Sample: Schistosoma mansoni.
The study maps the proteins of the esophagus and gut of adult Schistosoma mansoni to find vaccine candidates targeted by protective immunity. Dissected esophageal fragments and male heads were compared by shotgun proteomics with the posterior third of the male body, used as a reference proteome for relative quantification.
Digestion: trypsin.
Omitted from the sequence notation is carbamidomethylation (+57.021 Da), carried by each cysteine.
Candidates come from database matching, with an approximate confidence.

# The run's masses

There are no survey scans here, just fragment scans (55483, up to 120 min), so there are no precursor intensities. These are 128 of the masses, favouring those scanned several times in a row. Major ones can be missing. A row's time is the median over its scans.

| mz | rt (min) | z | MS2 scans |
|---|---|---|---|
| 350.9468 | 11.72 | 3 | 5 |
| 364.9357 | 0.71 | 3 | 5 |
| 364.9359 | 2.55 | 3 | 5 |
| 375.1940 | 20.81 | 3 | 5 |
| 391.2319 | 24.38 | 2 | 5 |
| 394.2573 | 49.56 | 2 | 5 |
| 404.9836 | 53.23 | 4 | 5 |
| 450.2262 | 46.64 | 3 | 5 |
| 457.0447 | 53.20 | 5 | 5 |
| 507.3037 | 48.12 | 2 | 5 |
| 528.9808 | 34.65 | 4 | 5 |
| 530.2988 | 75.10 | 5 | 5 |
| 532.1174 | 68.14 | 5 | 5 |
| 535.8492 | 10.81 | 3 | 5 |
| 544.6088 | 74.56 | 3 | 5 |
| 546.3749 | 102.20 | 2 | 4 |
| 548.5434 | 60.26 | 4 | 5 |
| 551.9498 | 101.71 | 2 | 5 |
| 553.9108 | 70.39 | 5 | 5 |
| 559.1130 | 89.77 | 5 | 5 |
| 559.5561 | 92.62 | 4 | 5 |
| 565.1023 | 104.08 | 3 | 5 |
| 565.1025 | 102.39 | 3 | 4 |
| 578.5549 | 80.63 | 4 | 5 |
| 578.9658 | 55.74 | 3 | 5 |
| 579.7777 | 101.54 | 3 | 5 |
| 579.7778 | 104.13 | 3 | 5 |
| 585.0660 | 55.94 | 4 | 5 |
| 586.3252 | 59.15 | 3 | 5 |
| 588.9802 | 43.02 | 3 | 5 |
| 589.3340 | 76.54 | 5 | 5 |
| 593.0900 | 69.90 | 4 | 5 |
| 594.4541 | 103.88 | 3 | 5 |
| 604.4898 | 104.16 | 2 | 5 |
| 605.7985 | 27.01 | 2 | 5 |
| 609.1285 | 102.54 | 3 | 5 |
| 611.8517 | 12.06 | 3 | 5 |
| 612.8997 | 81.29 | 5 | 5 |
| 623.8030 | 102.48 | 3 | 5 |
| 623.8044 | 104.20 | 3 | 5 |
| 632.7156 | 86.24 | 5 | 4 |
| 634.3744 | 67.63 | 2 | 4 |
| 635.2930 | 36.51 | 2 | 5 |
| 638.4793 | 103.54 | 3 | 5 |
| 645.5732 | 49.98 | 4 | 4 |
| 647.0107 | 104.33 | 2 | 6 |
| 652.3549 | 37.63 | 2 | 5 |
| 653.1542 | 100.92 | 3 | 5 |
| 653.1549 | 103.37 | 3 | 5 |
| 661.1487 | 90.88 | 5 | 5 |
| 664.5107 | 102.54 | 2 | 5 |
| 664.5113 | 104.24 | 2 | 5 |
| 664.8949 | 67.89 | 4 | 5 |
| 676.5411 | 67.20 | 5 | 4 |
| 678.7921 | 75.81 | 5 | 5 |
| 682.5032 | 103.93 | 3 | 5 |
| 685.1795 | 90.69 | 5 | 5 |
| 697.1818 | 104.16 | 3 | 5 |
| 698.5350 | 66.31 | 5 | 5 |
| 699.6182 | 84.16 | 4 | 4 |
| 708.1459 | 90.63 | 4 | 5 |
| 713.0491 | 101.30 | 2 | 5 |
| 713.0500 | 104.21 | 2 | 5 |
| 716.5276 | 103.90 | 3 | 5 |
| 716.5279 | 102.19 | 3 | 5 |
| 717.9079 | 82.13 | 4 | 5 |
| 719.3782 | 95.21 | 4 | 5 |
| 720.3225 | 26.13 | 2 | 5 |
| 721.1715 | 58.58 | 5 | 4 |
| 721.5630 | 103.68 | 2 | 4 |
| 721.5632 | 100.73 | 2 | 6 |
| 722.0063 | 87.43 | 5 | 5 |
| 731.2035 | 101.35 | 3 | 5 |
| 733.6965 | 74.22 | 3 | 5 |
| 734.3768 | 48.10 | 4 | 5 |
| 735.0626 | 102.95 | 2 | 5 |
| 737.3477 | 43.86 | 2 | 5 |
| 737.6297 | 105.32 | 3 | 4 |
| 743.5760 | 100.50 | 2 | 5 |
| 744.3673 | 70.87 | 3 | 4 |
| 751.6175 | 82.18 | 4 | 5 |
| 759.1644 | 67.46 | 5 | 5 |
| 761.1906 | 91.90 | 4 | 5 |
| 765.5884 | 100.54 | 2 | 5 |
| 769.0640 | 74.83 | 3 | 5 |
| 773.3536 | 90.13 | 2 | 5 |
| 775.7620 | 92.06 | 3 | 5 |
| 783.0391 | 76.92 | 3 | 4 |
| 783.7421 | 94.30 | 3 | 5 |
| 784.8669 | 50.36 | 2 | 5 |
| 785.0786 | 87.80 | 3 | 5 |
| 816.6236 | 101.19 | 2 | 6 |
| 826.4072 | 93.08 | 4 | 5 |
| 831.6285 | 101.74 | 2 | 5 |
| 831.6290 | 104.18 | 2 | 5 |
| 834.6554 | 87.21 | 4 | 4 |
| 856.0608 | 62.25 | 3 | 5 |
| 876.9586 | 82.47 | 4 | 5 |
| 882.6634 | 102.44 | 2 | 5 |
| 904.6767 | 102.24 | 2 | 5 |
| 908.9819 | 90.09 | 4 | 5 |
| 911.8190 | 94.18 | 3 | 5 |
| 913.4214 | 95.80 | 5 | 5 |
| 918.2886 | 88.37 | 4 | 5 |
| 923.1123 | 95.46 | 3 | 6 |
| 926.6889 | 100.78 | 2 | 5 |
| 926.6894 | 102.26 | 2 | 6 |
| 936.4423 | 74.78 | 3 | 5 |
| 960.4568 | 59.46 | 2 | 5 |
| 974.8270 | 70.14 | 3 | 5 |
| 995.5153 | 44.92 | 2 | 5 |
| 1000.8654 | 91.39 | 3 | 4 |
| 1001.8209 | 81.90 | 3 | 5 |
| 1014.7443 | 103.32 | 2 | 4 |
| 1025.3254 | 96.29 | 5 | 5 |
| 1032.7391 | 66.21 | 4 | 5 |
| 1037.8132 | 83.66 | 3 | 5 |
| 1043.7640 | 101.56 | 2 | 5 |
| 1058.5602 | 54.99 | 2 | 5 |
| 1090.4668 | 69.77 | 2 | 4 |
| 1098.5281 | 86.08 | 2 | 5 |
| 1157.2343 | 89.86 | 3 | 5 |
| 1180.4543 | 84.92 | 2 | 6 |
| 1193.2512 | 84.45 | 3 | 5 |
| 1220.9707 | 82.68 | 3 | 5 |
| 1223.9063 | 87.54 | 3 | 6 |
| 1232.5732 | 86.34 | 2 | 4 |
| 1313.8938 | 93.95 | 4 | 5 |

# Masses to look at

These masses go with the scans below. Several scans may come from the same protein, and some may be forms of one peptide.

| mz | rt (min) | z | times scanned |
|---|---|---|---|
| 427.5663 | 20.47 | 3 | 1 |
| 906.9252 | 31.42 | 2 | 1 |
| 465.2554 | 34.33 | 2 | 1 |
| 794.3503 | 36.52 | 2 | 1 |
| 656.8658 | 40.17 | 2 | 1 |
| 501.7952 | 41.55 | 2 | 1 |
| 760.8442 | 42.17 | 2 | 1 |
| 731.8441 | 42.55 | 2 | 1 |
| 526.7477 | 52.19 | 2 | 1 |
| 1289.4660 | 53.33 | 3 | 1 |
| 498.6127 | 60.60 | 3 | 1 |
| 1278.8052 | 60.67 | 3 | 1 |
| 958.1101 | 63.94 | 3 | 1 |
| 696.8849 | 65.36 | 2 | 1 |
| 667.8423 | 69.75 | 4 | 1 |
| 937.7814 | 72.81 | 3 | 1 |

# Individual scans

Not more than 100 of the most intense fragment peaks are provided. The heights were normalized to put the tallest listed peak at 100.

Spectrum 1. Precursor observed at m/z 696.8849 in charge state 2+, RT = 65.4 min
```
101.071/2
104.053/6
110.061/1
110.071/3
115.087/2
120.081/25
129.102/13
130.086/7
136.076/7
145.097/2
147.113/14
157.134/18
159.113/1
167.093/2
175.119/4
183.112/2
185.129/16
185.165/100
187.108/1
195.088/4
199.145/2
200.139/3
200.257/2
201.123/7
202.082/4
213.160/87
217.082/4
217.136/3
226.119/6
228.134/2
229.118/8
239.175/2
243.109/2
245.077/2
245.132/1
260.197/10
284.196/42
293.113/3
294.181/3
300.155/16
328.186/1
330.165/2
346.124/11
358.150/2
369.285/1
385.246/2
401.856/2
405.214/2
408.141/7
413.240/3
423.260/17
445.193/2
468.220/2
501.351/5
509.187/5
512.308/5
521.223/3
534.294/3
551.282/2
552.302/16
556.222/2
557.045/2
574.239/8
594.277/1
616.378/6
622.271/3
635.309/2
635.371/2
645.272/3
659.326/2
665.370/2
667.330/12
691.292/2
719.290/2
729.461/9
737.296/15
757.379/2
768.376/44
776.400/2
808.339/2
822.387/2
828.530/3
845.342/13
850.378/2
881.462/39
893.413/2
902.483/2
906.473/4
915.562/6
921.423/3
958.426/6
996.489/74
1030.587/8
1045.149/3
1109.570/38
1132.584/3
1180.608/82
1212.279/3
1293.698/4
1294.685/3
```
Sequence: VLALDITDEYLK
Confidence: 0.99
Competing matches: none close
Assigned peaks:
147.113  y1
260.197  y2
423.260  y3
552.302  y4
667.330  y5
768.376  y6
881.462  y7
996.489  y8
1109.570  y9
1180.608  y10
1293.698  y11
213.160  b2
284.196  b3
512.308  b5
129.102  y1-H2O
130.086  y1-NH3
534.294  y4-H2O
185.165  a2
157.134  int. LA-CO
185.129  int. LA
201.123  int. LD-CO
217.082  int. TD
229.118  int. LD
245.077  int. DE
293.113  int. EY
300.155  int. ALD
330.165  int. DIT
346.124  int. TDE
408.141  int. DEY
413.240  int. LALD
445.193  int. DITD
509.187  int. TDEY
521.223  int. DEYL
136.076  Y immonium
Likely co-fragmented peptide: GHYTEGAELVDSVLDVVRK/3 at m/z 696.36, with b2 195.088, b3 358.150, y4 501.351, y5 616.378, y6 729.461, y7 828.530, b8 845.342, y8 915.562, b9 958.426, y9 1030.587

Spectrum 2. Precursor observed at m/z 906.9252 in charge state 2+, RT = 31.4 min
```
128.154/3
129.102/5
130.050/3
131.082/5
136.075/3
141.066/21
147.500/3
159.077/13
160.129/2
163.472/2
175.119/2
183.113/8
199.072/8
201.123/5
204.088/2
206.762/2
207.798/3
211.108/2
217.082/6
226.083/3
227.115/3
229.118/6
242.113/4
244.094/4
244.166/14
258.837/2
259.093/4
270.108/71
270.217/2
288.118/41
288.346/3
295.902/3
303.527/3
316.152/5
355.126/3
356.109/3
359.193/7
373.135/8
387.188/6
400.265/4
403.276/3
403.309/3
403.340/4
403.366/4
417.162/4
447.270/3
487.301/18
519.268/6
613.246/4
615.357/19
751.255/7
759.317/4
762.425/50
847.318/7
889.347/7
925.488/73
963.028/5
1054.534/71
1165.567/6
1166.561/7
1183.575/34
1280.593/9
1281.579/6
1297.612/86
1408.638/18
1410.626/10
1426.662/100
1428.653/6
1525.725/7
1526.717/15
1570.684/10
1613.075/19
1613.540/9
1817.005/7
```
Sequence: ASEVENEEYFQSRPK
Confidence: 0.99
Competing matches: none close
Assigned peaks:
244.166  y2
400.265  y3
487.301  y4
615.357  y5
762.425  y6
925.488  y7
1054.534  y8
1183.575  y9
1297.612  y10
1426.662  y11
1525.725  y12
159.077  b2
288.118  b3
387.188  b4
759.317  b7
129.102  y1-H2O
1165.567  y9-H2O
1166.561  y9-NH3
1280.593  y10-NH3
1408.638  y11-H2O
141.066  b2-H2O
270.108  b3-H2O
613.246  b6-NH3
131.082  a2
359.193  a4
199.072  int. SE-H2O
201.123  int. EV-CO
211.108  int. EV-H2O
217.082  int. SE
226.083  int. EN-H2O
229.118  int. EV
244.094  int. EN
259.093  int. EE
316.152  int. SEV
355.126  int. ENE-H2O
373.135  int. ENE
519.268  int. FQSR
136.075  Y immonium

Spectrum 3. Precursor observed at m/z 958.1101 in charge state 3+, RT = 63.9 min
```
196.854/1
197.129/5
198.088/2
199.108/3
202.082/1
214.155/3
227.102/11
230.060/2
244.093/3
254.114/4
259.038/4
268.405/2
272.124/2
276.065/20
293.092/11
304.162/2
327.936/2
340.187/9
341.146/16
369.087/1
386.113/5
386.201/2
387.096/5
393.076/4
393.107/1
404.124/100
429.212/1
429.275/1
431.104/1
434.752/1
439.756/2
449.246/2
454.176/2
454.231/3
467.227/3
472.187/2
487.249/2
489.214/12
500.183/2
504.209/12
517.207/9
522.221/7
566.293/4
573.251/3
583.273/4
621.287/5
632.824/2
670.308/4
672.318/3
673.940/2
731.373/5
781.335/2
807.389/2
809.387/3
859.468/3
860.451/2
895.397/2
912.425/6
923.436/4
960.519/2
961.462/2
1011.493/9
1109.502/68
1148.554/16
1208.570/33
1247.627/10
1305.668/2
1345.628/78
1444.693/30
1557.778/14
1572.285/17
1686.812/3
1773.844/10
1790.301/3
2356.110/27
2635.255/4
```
Sequence: CDQIPEINESELVHVGENGWVYER
Confidence: 0.99
Competing matches: none close
Assigned peaks:
304.162  y2
467.227  y3
566.293  y4
809.387  y6
923.436  y7
1109.502  y9
1208.570  y10
1345.628  y11
1444.693  y12
1557.778  y13
1686.812  y14
1773.844  y15
2356.110  y20
276.065  b2
404.124  b3
517.207  b4
386.113  b3-H2O
387.096  b3-NH3
500.183  b4-NH3
489.214  a4
199.108  int. PE-CO
227.102  int. PE
244.093  int. DQ
340.187  int. IPE
454.231  int. DQIP
583.273  int. PEINE
670.308  int. PEINES

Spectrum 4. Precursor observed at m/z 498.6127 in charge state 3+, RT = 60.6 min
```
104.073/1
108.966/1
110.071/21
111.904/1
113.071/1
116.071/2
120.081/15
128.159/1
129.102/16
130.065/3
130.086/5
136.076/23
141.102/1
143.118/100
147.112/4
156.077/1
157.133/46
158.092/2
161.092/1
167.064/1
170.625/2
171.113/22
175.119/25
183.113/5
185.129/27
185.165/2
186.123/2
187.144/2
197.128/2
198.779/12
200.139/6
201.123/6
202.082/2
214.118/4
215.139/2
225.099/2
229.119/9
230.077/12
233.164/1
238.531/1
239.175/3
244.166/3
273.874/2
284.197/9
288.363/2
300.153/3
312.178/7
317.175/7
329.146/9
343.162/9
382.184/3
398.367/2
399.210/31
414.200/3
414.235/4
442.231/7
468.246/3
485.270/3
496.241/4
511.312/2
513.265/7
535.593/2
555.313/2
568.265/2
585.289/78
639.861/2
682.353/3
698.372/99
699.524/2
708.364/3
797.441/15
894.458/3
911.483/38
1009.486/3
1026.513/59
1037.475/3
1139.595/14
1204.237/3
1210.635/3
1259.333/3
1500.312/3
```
Sequence: GIIAIDNVLWSHR
Confidence: 0.99
Competing matches: none close
Assigned peaks:
175.119  y1
312.178  y2
399.210  y3
585.289  y4
698.372  y5
797.441  y6
911.483  y7
1026.513  y8
1139.595  y9
1210.635  y10
171.113  b2
284.197  b3
158.092  y1-NH3
382.184  y3-NH3
568.265  y4-NH3
894.458  y7-NH3
1009.486  y8-NH3
143.118  a2
157.133  int. IA-CO
185.129  int. IA
186.123  int. NV-CO
201.123  int. ID-CO
202.082  int. DN-CO
214.118  int. NV
225.099  int. SH
229.119  int. ID
230.077  int. DN
300.153  int. AID
329.146  int. DNV
343.162  int. IDN
414.200  int. AIDN
442.231  int. IDNV
110.071  H immonium

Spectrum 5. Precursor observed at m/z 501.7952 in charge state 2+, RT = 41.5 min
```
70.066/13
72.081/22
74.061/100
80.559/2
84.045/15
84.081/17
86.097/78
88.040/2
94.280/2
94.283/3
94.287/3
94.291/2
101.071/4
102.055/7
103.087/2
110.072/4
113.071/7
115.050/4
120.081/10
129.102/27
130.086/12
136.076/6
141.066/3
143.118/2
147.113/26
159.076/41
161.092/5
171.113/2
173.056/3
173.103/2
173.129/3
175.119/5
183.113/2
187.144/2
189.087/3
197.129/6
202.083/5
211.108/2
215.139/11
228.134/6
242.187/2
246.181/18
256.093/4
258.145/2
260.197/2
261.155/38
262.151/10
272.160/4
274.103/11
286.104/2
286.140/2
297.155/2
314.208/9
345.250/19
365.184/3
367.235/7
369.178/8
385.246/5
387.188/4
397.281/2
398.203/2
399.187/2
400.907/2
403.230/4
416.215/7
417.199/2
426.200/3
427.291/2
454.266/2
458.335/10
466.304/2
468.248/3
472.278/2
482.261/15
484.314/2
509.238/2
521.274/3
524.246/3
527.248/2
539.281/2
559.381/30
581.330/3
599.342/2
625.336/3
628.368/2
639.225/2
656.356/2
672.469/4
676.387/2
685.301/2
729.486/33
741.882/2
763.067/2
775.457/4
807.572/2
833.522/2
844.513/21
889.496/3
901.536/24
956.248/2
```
Sequence: TGDGLTIVVK
Confidence: 0.99
Competing matches: none close
Assigned peaks:
147.113  y1
246.181  y2
345.250  y3
458.335  y4
559.381  y5
672.469  y6
729.486  y7
844.513  y8
901.536  y9
159.076  b2
274.103  b3
129.102  y1-H2O
130.086  y1-NH3
141.066  b2-H2O
256.093  b3-H2O
426.200  b5-H2O
527.248  b6-H2O
74.061  a1
143.118  int. GL-CO
171.113  int. GL
173.056  int. GD
187.144  int. LT-CO
197.129  int. LT-H2O
215.139  int. LT
272.160  int. GLT
286.140  int. DGL
314.208  int. TIV
385.246  int. GLTI
387.188  int. DGLT
427.291  int. LTIV
72.081  V immonium
84.081  K-NH3 immonium
86.097  L/I immonium
88.040  D immonium

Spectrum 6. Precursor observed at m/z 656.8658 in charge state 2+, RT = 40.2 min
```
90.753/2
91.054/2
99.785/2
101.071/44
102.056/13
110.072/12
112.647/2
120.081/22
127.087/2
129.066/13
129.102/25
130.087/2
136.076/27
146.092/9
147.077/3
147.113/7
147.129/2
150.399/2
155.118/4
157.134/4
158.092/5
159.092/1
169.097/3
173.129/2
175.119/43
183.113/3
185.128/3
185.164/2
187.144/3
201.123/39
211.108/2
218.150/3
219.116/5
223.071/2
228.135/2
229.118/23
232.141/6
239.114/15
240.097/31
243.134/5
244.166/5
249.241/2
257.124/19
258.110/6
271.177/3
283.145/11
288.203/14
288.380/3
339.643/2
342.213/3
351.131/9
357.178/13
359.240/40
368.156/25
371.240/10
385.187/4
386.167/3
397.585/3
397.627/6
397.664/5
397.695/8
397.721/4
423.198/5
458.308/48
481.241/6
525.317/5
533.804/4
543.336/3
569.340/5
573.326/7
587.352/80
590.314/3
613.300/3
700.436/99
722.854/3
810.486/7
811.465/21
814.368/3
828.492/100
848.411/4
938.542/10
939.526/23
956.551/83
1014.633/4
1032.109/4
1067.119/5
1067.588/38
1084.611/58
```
Sequence: VEQQQLEVAIR
Confidence: 0.99
Competing matches: none close
Assigned peaks:
175.119  y1
288.203  y2
359.240  y3
458.308  y4
587.352  y5
700.436  y6
828.492  y7
956.551  y8
1084.611  y9
229.118  b2
357.178  b3
613.300  b5
158.092  y1-NH3
271.177  y2-NH3
342.213  y3-NH3
569.340  y5-H2O
810.486  y7-H2O
811.465  y7-NH3
938.542  y8-H2O
939.526  y8-NH3
1067.588  y9-NH3
533.804  y9-H2O++
211.108  b2-H2O
201.123  a2
157.134  int. AI-CO
185.128  int. AI
240.097  int. EQ-H2O
243.134  int. LE
257.124  int. QQ
258.110  int. EQ
368.156  int. EQQ-H2O
386.167  int. EQQ
101.071  Q immonium
102.056  E immonium

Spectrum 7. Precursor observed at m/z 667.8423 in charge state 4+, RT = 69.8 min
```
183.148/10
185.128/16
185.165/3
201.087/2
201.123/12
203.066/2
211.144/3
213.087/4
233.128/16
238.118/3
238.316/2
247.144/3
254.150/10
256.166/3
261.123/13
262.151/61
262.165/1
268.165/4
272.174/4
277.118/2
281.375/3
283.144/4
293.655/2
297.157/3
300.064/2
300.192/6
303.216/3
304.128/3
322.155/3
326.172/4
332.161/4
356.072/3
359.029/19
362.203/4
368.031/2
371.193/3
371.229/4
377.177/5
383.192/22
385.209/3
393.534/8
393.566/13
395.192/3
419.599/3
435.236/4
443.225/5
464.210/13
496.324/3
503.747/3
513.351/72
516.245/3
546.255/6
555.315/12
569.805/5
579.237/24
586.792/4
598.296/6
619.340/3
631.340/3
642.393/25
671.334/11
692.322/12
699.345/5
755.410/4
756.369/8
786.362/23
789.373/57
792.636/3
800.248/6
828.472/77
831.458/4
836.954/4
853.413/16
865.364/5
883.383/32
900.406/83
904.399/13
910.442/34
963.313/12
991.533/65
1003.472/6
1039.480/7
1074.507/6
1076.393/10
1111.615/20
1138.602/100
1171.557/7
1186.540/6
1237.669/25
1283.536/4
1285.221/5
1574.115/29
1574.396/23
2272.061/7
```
Sequence: KGQELDDNPYASLVFYWEPLKR
Confidence: 0.99
Competing matches: none close
Assigned peaks:
303.216  y2
513.351  y4
642.393  y5
828.472  y6
991.533  y7
1138.602  y8
569.805  y8++
1237.669  y9
619.340  y9++
443.225  b4
671.334  b6
786.362  b7
900.406  b8
496.324  y4-NH3
297.157  b3-NH3
883.383  b8-NH3
183.148  int. PL-CO
201.123  int. SL
211.144  int. PL
233.128  int. PY-CO
247.144  int. VF
261.123  int. PY
300.192  int. SLV
332.161  int. PYA
371.193  int. QEL
371.229  int. ASLV

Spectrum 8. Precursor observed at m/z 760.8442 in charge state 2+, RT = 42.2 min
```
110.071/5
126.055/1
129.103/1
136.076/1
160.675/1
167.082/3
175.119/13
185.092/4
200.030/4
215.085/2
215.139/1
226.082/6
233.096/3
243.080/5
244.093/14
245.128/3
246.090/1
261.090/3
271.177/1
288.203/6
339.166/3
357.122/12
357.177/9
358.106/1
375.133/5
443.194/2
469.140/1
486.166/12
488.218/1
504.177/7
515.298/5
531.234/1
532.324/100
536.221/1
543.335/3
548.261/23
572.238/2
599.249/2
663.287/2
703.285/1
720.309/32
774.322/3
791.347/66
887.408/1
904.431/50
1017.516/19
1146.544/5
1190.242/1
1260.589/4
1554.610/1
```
Sequence: EMNELIAGDNCVR
Confidence: 0.99
Competing matches: none close
Assigned peaks:
175.119  y1
548.261  y4
663.287  y5
720.309  y6
791.347  y7
904.431  y8
1017.516  y9
1260.589  y11
261.090  b2
375.133  b3
504.177  b4
531.234  y4-NH3
703.285  y6-NH3
774.322  y7-NH3
887.408  y8-NH3
243.080  b2-H2O
357.122  b3-H2O
358.106  b3-NH3
486.166  b4-H2O
599.249  b5-H2O
233.096  a2
226.082  int. NE-H2O
244.093  int. NE
246.090  int. MN
339.166  int. NEL-H2O
357.177  int. NEL
488.218  int. MNEL

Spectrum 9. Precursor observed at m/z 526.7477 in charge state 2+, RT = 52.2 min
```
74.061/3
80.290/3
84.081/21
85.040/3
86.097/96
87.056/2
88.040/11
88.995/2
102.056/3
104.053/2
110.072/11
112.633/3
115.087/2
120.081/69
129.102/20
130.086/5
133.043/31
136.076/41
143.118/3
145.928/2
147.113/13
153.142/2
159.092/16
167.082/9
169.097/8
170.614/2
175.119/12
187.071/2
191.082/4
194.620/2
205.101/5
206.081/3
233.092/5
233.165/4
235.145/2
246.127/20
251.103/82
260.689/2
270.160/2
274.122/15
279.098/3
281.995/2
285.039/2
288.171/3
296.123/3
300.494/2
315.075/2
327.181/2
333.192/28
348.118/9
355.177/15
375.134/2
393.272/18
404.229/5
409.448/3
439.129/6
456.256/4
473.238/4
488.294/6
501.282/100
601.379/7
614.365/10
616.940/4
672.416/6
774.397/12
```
Sequence: DYCLPAWK
Confidence: 0.85
Competing matches: DYCIPAWK (0.15)
I/L variants: identical fragment masses.
Assigned peaks (best match):
147.113  y1
333.192  y2
404.229  y3
501.282  y4
614.365  y5
774.397  y6
279.098  b2
439.129  b3
129.102  y1-H2O
130.086  y1-NH3
88.040  a1
251.103  a2
169.097  int. PA
246.127  int. CL-CO
274.122  int. CL
355.177  int. PAW
84.081  K-NH3 immonium
86.097  L/I immonium
133.043  C(cam) immonium
136.076  Y immonium
159.092  W immonium

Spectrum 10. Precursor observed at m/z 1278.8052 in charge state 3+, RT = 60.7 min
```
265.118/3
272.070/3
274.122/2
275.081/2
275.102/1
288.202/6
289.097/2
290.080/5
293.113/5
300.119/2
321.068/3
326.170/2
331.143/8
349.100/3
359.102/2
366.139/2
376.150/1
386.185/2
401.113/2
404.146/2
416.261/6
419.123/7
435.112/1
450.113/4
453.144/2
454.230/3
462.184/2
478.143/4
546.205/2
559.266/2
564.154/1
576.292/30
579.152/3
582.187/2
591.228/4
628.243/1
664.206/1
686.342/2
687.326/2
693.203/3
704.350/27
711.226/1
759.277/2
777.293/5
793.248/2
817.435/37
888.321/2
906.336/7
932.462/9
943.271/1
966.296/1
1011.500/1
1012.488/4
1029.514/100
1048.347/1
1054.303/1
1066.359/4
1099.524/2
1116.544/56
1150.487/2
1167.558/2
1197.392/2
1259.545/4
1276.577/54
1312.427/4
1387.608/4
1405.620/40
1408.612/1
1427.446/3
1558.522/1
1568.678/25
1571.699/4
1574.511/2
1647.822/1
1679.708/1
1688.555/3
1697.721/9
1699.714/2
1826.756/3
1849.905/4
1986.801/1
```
Sequence: LCGMEGEECMDDFNCCEEYECSPDLQCQLR
Confidence: 0.99
Competing matches: none close
Assigned peaks:
288.202  y2
416.261  y3
576.292  y4
704.350  y5
817.435  y6
932.462  y7
1029.514  y8
1116.544  y9
1276.577  y10
1405.620  y11
1568.678  y12
1697.721  y13
1826.756  y14
1986.801  y15
274.122  b2
331.143  b3
462.184  b4
591.228  b5
777.293  b7
906.336  b8
1066.359  b9
1197.392  b10
1312.427  b11
1427.446  b12
1574.511  b13
1688.555  b14
559.266  y4-NH3
687.326  y5-NH3
1011.500  y8-H2O
1012.488  y8-NH3
1099.524  y9-NH3
1259.545  y10-NH3
1387.608  y11-H2O
1679.708  y13-H2O
759.277  b7-H2O
888.321  b8-H2O
1048.347  b9-H2O
265.118  int. EY-CO
272.070  int. EC-H2O
275.081  int. NC
275.102  int. EY-H2O
289.097  int. QC
290.080  int. EC
293.113  int. EY
300.119  int. SPD
321.068  int. CC
326.170  int. PDL
349.100  int. CGM
401.113  int. EEC-H2O
419.123  int. EEC
435.112  int. NCC
450.113  int. CCE
453.144  int. YEC
454.230  int. PDLQ
478.143  int. CGME
564.154  int. NCCE
579.152  int. CCEE
582.187  int. CEEY

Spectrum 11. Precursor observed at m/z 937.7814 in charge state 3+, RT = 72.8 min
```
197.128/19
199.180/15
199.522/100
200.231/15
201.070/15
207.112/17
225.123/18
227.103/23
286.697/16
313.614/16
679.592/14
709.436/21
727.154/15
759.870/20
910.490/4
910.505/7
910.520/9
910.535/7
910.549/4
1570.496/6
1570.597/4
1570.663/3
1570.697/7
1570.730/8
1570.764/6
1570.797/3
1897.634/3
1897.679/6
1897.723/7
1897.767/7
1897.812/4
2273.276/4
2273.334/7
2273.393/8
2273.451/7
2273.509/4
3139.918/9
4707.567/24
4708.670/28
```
Sequence: no reliable match

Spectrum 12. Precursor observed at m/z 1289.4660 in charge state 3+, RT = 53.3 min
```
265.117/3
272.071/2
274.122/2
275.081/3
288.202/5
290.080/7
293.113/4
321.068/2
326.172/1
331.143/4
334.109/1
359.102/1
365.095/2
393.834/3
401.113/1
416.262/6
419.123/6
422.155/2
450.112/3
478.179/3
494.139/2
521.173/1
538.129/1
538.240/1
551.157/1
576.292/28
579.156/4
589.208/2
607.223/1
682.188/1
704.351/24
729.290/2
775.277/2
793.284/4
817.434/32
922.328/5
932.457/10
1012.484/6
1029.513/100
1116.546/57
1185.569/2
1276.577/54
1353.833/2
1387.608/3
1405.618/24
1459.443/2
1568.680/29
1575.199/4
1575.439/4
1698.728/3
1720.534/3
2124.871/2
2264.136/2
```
Against scan 10, this peptide measures about 31.98 Da heavier. Recurring here: scan 10's y5, y6, y7, y8, y9, y10, y11 and y12. Moved by the same mass: that scan's b12 to 1459.443.
Sequence: LCGM(+15.99)EGEECM(+15.99)DDFNCCEEYECSPDLQCQLR
Confidence: 0.99
Competing matches: none close
Assigned peaks:
288.202  y2
416.262  y3
576.292  y4
704.351  y5
817.434  y6
932.457  y7
1029.513  y8
1116.546  y9
1276.577  y10
1405.618  y11
1568.680  y12
274.122  b2
331.143  b3
478.179  b4
607.223  b5
793.284  b7
922.328  b8
1459.443  b12
1012.484  y8-NH3
1387.608  y11-H2O
589.208  b5-H2O
729.290  b7-CH4SO
775.277  b7-H2O
265.117  int. EY-CO
272.071  int. EC-H2O
275.081  int. NC
290.080  int. EC
293.113  int. EY
321.068  int. CC
326.172  int. PDL
334.109  int. GM(+15.99)E
365.095  int. CGM(+15.99)
401.113  int. EEC-H2O
419.123  int. EEC
422.155  int. EEY
450.112  int. CCE
494.139  int. CGM(+15.99)E
538.129  int. CM(+15.99)DD
579.156  int. CCEE

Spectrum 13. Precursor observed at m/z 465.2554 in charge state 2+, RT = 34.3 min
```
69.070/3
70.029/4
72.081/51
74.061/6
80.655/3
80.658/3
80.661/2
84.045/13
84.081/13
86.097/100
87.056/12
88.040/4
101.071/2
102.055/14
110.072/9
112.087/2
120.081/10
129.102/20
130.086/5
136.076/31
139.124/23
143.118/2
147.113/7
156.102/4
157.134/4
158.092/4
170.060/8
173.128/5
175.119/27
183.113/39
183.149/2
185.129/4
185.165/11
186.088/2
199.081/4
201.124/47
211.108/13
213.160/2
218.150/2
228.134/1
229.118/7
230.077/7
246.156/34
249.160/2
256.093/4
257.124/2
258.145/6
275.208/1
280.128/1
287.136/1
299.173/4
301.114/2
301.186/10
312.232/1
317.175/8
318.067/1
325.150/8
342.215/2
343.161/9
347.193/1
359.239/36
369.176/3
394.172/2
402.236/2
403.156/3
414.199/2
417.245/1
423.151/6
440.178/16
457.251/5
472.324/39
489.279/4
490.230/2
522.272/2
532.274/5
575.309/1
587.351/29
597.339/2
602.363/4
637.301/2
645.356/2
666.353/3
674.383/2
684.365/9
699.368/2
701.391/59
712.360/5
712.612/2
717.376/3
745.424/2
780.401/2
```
Sequence: EVNDLIAR
Confidence: 0.99
Competing matches: none close
Assigned peaks:
175.119  y1
246.156  y2
359.239  y3
472.324  y4
587.351  y5
701.391  y6
229.118  b2
343.161  b3
158.092  y1-NH3
342.215  y3-NH3
211.108  b2-H2O
325.150  b3-H2O
440.178  b4-H2O
102.055  a1
201.124  a2
157.134  int. IA-CO
185.129  int. IA
230.077  int. ND
72.081  V immonium
84.045  E-H2O immonium
86.097  L/I immonium
87.056  N immonium
88.040  D immonium
112.087  R-NH3 immonium

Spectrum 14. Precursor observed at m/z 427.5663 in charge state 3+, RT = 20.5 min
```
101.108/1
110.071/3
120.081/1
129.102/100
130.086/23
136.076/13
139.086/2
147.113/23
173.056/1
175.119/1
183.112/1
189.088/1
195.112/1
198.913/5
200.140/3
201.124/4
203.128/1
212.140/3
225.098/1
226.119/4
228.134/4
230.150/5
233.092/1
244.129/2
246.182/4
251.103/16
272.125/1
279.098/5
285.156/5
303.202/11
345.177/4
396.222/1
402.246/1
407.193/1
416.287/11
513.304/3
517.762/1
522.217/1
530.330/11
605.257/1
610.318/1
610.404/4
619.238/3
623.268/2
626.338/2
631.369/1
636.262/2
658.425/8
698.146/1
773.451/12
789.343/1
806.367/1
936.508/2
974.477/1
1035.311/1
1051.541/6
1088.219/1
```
Sequence: TKDYDKNLGVK
Confidence: 0.99
Competing matches: none close
Assigned peaks:
147.113  y1
246.182  y2
303.202  y3
416.287  y4
530.330  y5
658.425  y6
773.451  y7
936.508  y8
1051.541  y9
230.150  b2
345.177  b3
623.268  b5
129.102  y1-H2O
130.086  y1-NH3
513.304  y5-NH3
517.762  y9-NH3++
212.140  b2-H2O
605.257  b5-H2O
200.140  int. NL-CO
228.134  int. NL
244.129  int. KD
251.103  int. DY-CO
279.098  int. DY
285.156  int. NLG
407.193  int. KDY
522.217  int. KDYD
101.108  K immonium
136.076  Y immonium

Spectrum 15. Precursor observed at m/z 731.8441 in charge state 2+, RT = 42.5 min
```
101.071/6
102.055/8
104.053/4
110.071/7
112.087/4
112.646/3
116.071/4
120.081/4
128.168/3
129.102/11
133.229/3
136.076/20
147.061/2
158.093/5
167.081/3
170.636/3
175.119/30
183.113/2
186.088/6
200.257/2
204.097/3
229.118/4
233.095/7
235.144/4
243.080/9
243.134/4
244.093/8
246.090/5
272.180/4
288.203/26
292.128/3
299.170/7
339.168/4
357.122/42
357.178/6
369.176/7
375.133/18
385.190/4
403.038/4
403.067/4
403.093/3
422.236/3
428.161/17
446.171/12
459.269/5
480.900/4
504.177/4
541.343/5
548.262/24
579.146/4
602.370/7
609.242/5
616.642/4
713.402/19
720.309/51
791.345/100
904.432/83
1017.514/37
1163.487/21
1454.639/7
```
Sequence: EMNALIAGDNCVR
Confidence: 0.99
Competing matches: none close
Assigned peaks:
175.119  y1
548.262  y4
720.309  y6
791.345  y7
904.432  y8
1017.514  y9
375.133  b3
446.171  b4
158.093  y1-NH3
243.080  b2-H2O
357.122  b3-H2O
428.161  b4-H2O
102.055  a1
233.095  a2
186.088  int. NA
244.093  int. AGD
246.090  int. MN
299.170  int. NAL
357.178  int. IAGD
104.053  M immonium
112.087  R-NH3 immonium

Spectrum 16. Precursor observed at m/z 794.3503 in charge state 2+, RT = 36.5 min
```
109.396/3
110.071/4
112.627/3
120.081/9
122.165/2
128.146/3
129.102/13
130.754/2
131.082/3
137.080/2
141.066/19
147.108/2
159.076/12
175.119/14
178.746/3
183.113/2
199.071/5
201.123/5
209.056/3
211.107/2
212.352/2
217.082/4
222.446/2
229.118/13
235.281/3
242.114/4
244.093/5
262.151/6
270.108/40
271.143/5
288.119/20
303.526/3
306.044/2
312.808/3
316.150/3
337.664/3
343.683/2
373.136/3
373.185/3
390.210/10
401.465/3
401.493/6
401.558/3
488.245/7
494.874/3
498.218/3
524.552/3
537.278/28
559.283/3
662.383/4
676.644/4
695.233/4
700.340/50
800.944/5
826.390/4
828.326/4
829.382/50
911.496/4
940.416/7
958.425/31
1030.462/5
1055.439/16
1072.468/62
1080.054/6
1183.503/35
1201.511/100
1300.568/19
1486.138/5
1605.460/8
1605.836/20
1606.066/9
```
Relative to scan 2, this peptide measures about 225.15 Da lighter. Recurring here: that scan's b2 and b3. Moved by the same mass: scan 2's y3 to 175.119 (y1 here), y4 to 262.151 (y2 here), y5 to 390.210 (y3 here), y6 to 537.278 (y4 here), y7 to 700.340 (y5 here).
Sequence: ASEVENEEYFQSR
Confidence: 0.99
Competing matches: none close
Assigned peaks:
175.119  y1
262.151  y2
390.210  y3
537.278  y4
700.340  y5
829.382  y6
958.425  y7
1072.468  y8
1201.511  y9
1300.568  y10
159.076  b2
288.119  b3
373.185  y3-NH3
940.416  y7-H2O
1055.439  y8-NH3
1183.503  y9-H2O
141.066  b2-H2O
270.108  b3-H2O
498.218  b5-H2O
131.082  a2
199.071  int. SE-H2O
201.123  int. EV-CO
211.107  int. EV-H2O
217.082  int. SE
229.118  int. EV
244.093  int. EN
316.150  int. SEV
373.136  int. ENE
120.081  F immonium

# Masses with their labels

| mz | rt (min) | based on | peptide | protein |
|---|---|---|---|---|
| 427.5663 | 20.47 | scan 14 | TKDYDKNLGVK | Secretory peptide (G4VEZ6) |
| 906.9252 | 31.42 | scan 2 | ASEVENEEYFQSRPK | PNPO |
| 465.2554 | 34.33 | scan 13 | EVNDLIAR | a variant or close relative of O-methyltransferase (A0A5K4F6Z2) |
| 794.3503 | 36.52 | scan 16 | ASEVENEEYFQSR | PNPO |
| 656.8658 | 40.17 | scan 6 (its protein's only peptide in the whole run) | VEQQQLEVAIR | DnaJ homolog subfamily C member 1 (A0A5K4FF38) (rests on one peptide) |
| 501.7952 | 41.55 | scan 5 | TGDGLTIVVK | O-methyltransferase (A0A5K4F6Z2) |
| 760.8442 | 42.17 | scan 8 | EMNELIAGDNCVR | O-methyltransferase (A0A5K4F6Z2) |
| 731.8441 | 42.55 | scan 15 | EMNALIAGDNCVR | a variant or close relative of O-methyltransferase (A0A5K4F6Z2) |
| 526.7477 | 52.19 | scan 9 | DYCLPAWK | O-methyltransferase (A0A5K4F6Z2) |
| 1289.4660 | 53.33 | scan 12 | LCGM(+15.99)EGEECM(+15.99)DDFNCCEEYECSPDLQCQLR | Secretory peptide (G4VEZ6) |
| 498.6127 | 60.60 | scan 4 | GIIAIDNVLWSHR | O-methyltransferase (A0A5K4F6Z2) |
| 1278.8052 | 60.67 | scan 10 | LCGMEGEECMDDFNCCEEYECSPDLQCQLR | Secretory peptide (G4VEZ6) |
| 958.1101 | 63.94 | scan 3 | CDQIPEINESELVHVGENGWVYER | PNPO |
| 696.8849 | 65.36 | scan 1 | VLALDITDEYLK | O-methyltransferase (A0A5K4F6Z2) |
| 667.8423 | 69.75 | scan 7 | KGQELDDNPYASLVFYWEPLKR | PNPO |
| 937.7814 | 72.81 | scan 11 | unknown | - |

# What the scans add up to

- Scans 1, 4, 5, 8, 9, 13 and 15: 7 peptides of O-methyltransferase (A0A5K4F6Z2) or of its close relatives.
- Scans 2, 3, 7 and 16: 4 peptides of pyridoxal 5'-phosphate synthase (PNPO, G4M1K6). These scans cover residues 101-122, 133-147 and 220-243 of its 246 residues.
- Scans 10, 12 and 14: 2 peptides of Secretory peptide (G4VEZ6). These scans cover residues 25-35 and 40-69 of its 142 residues.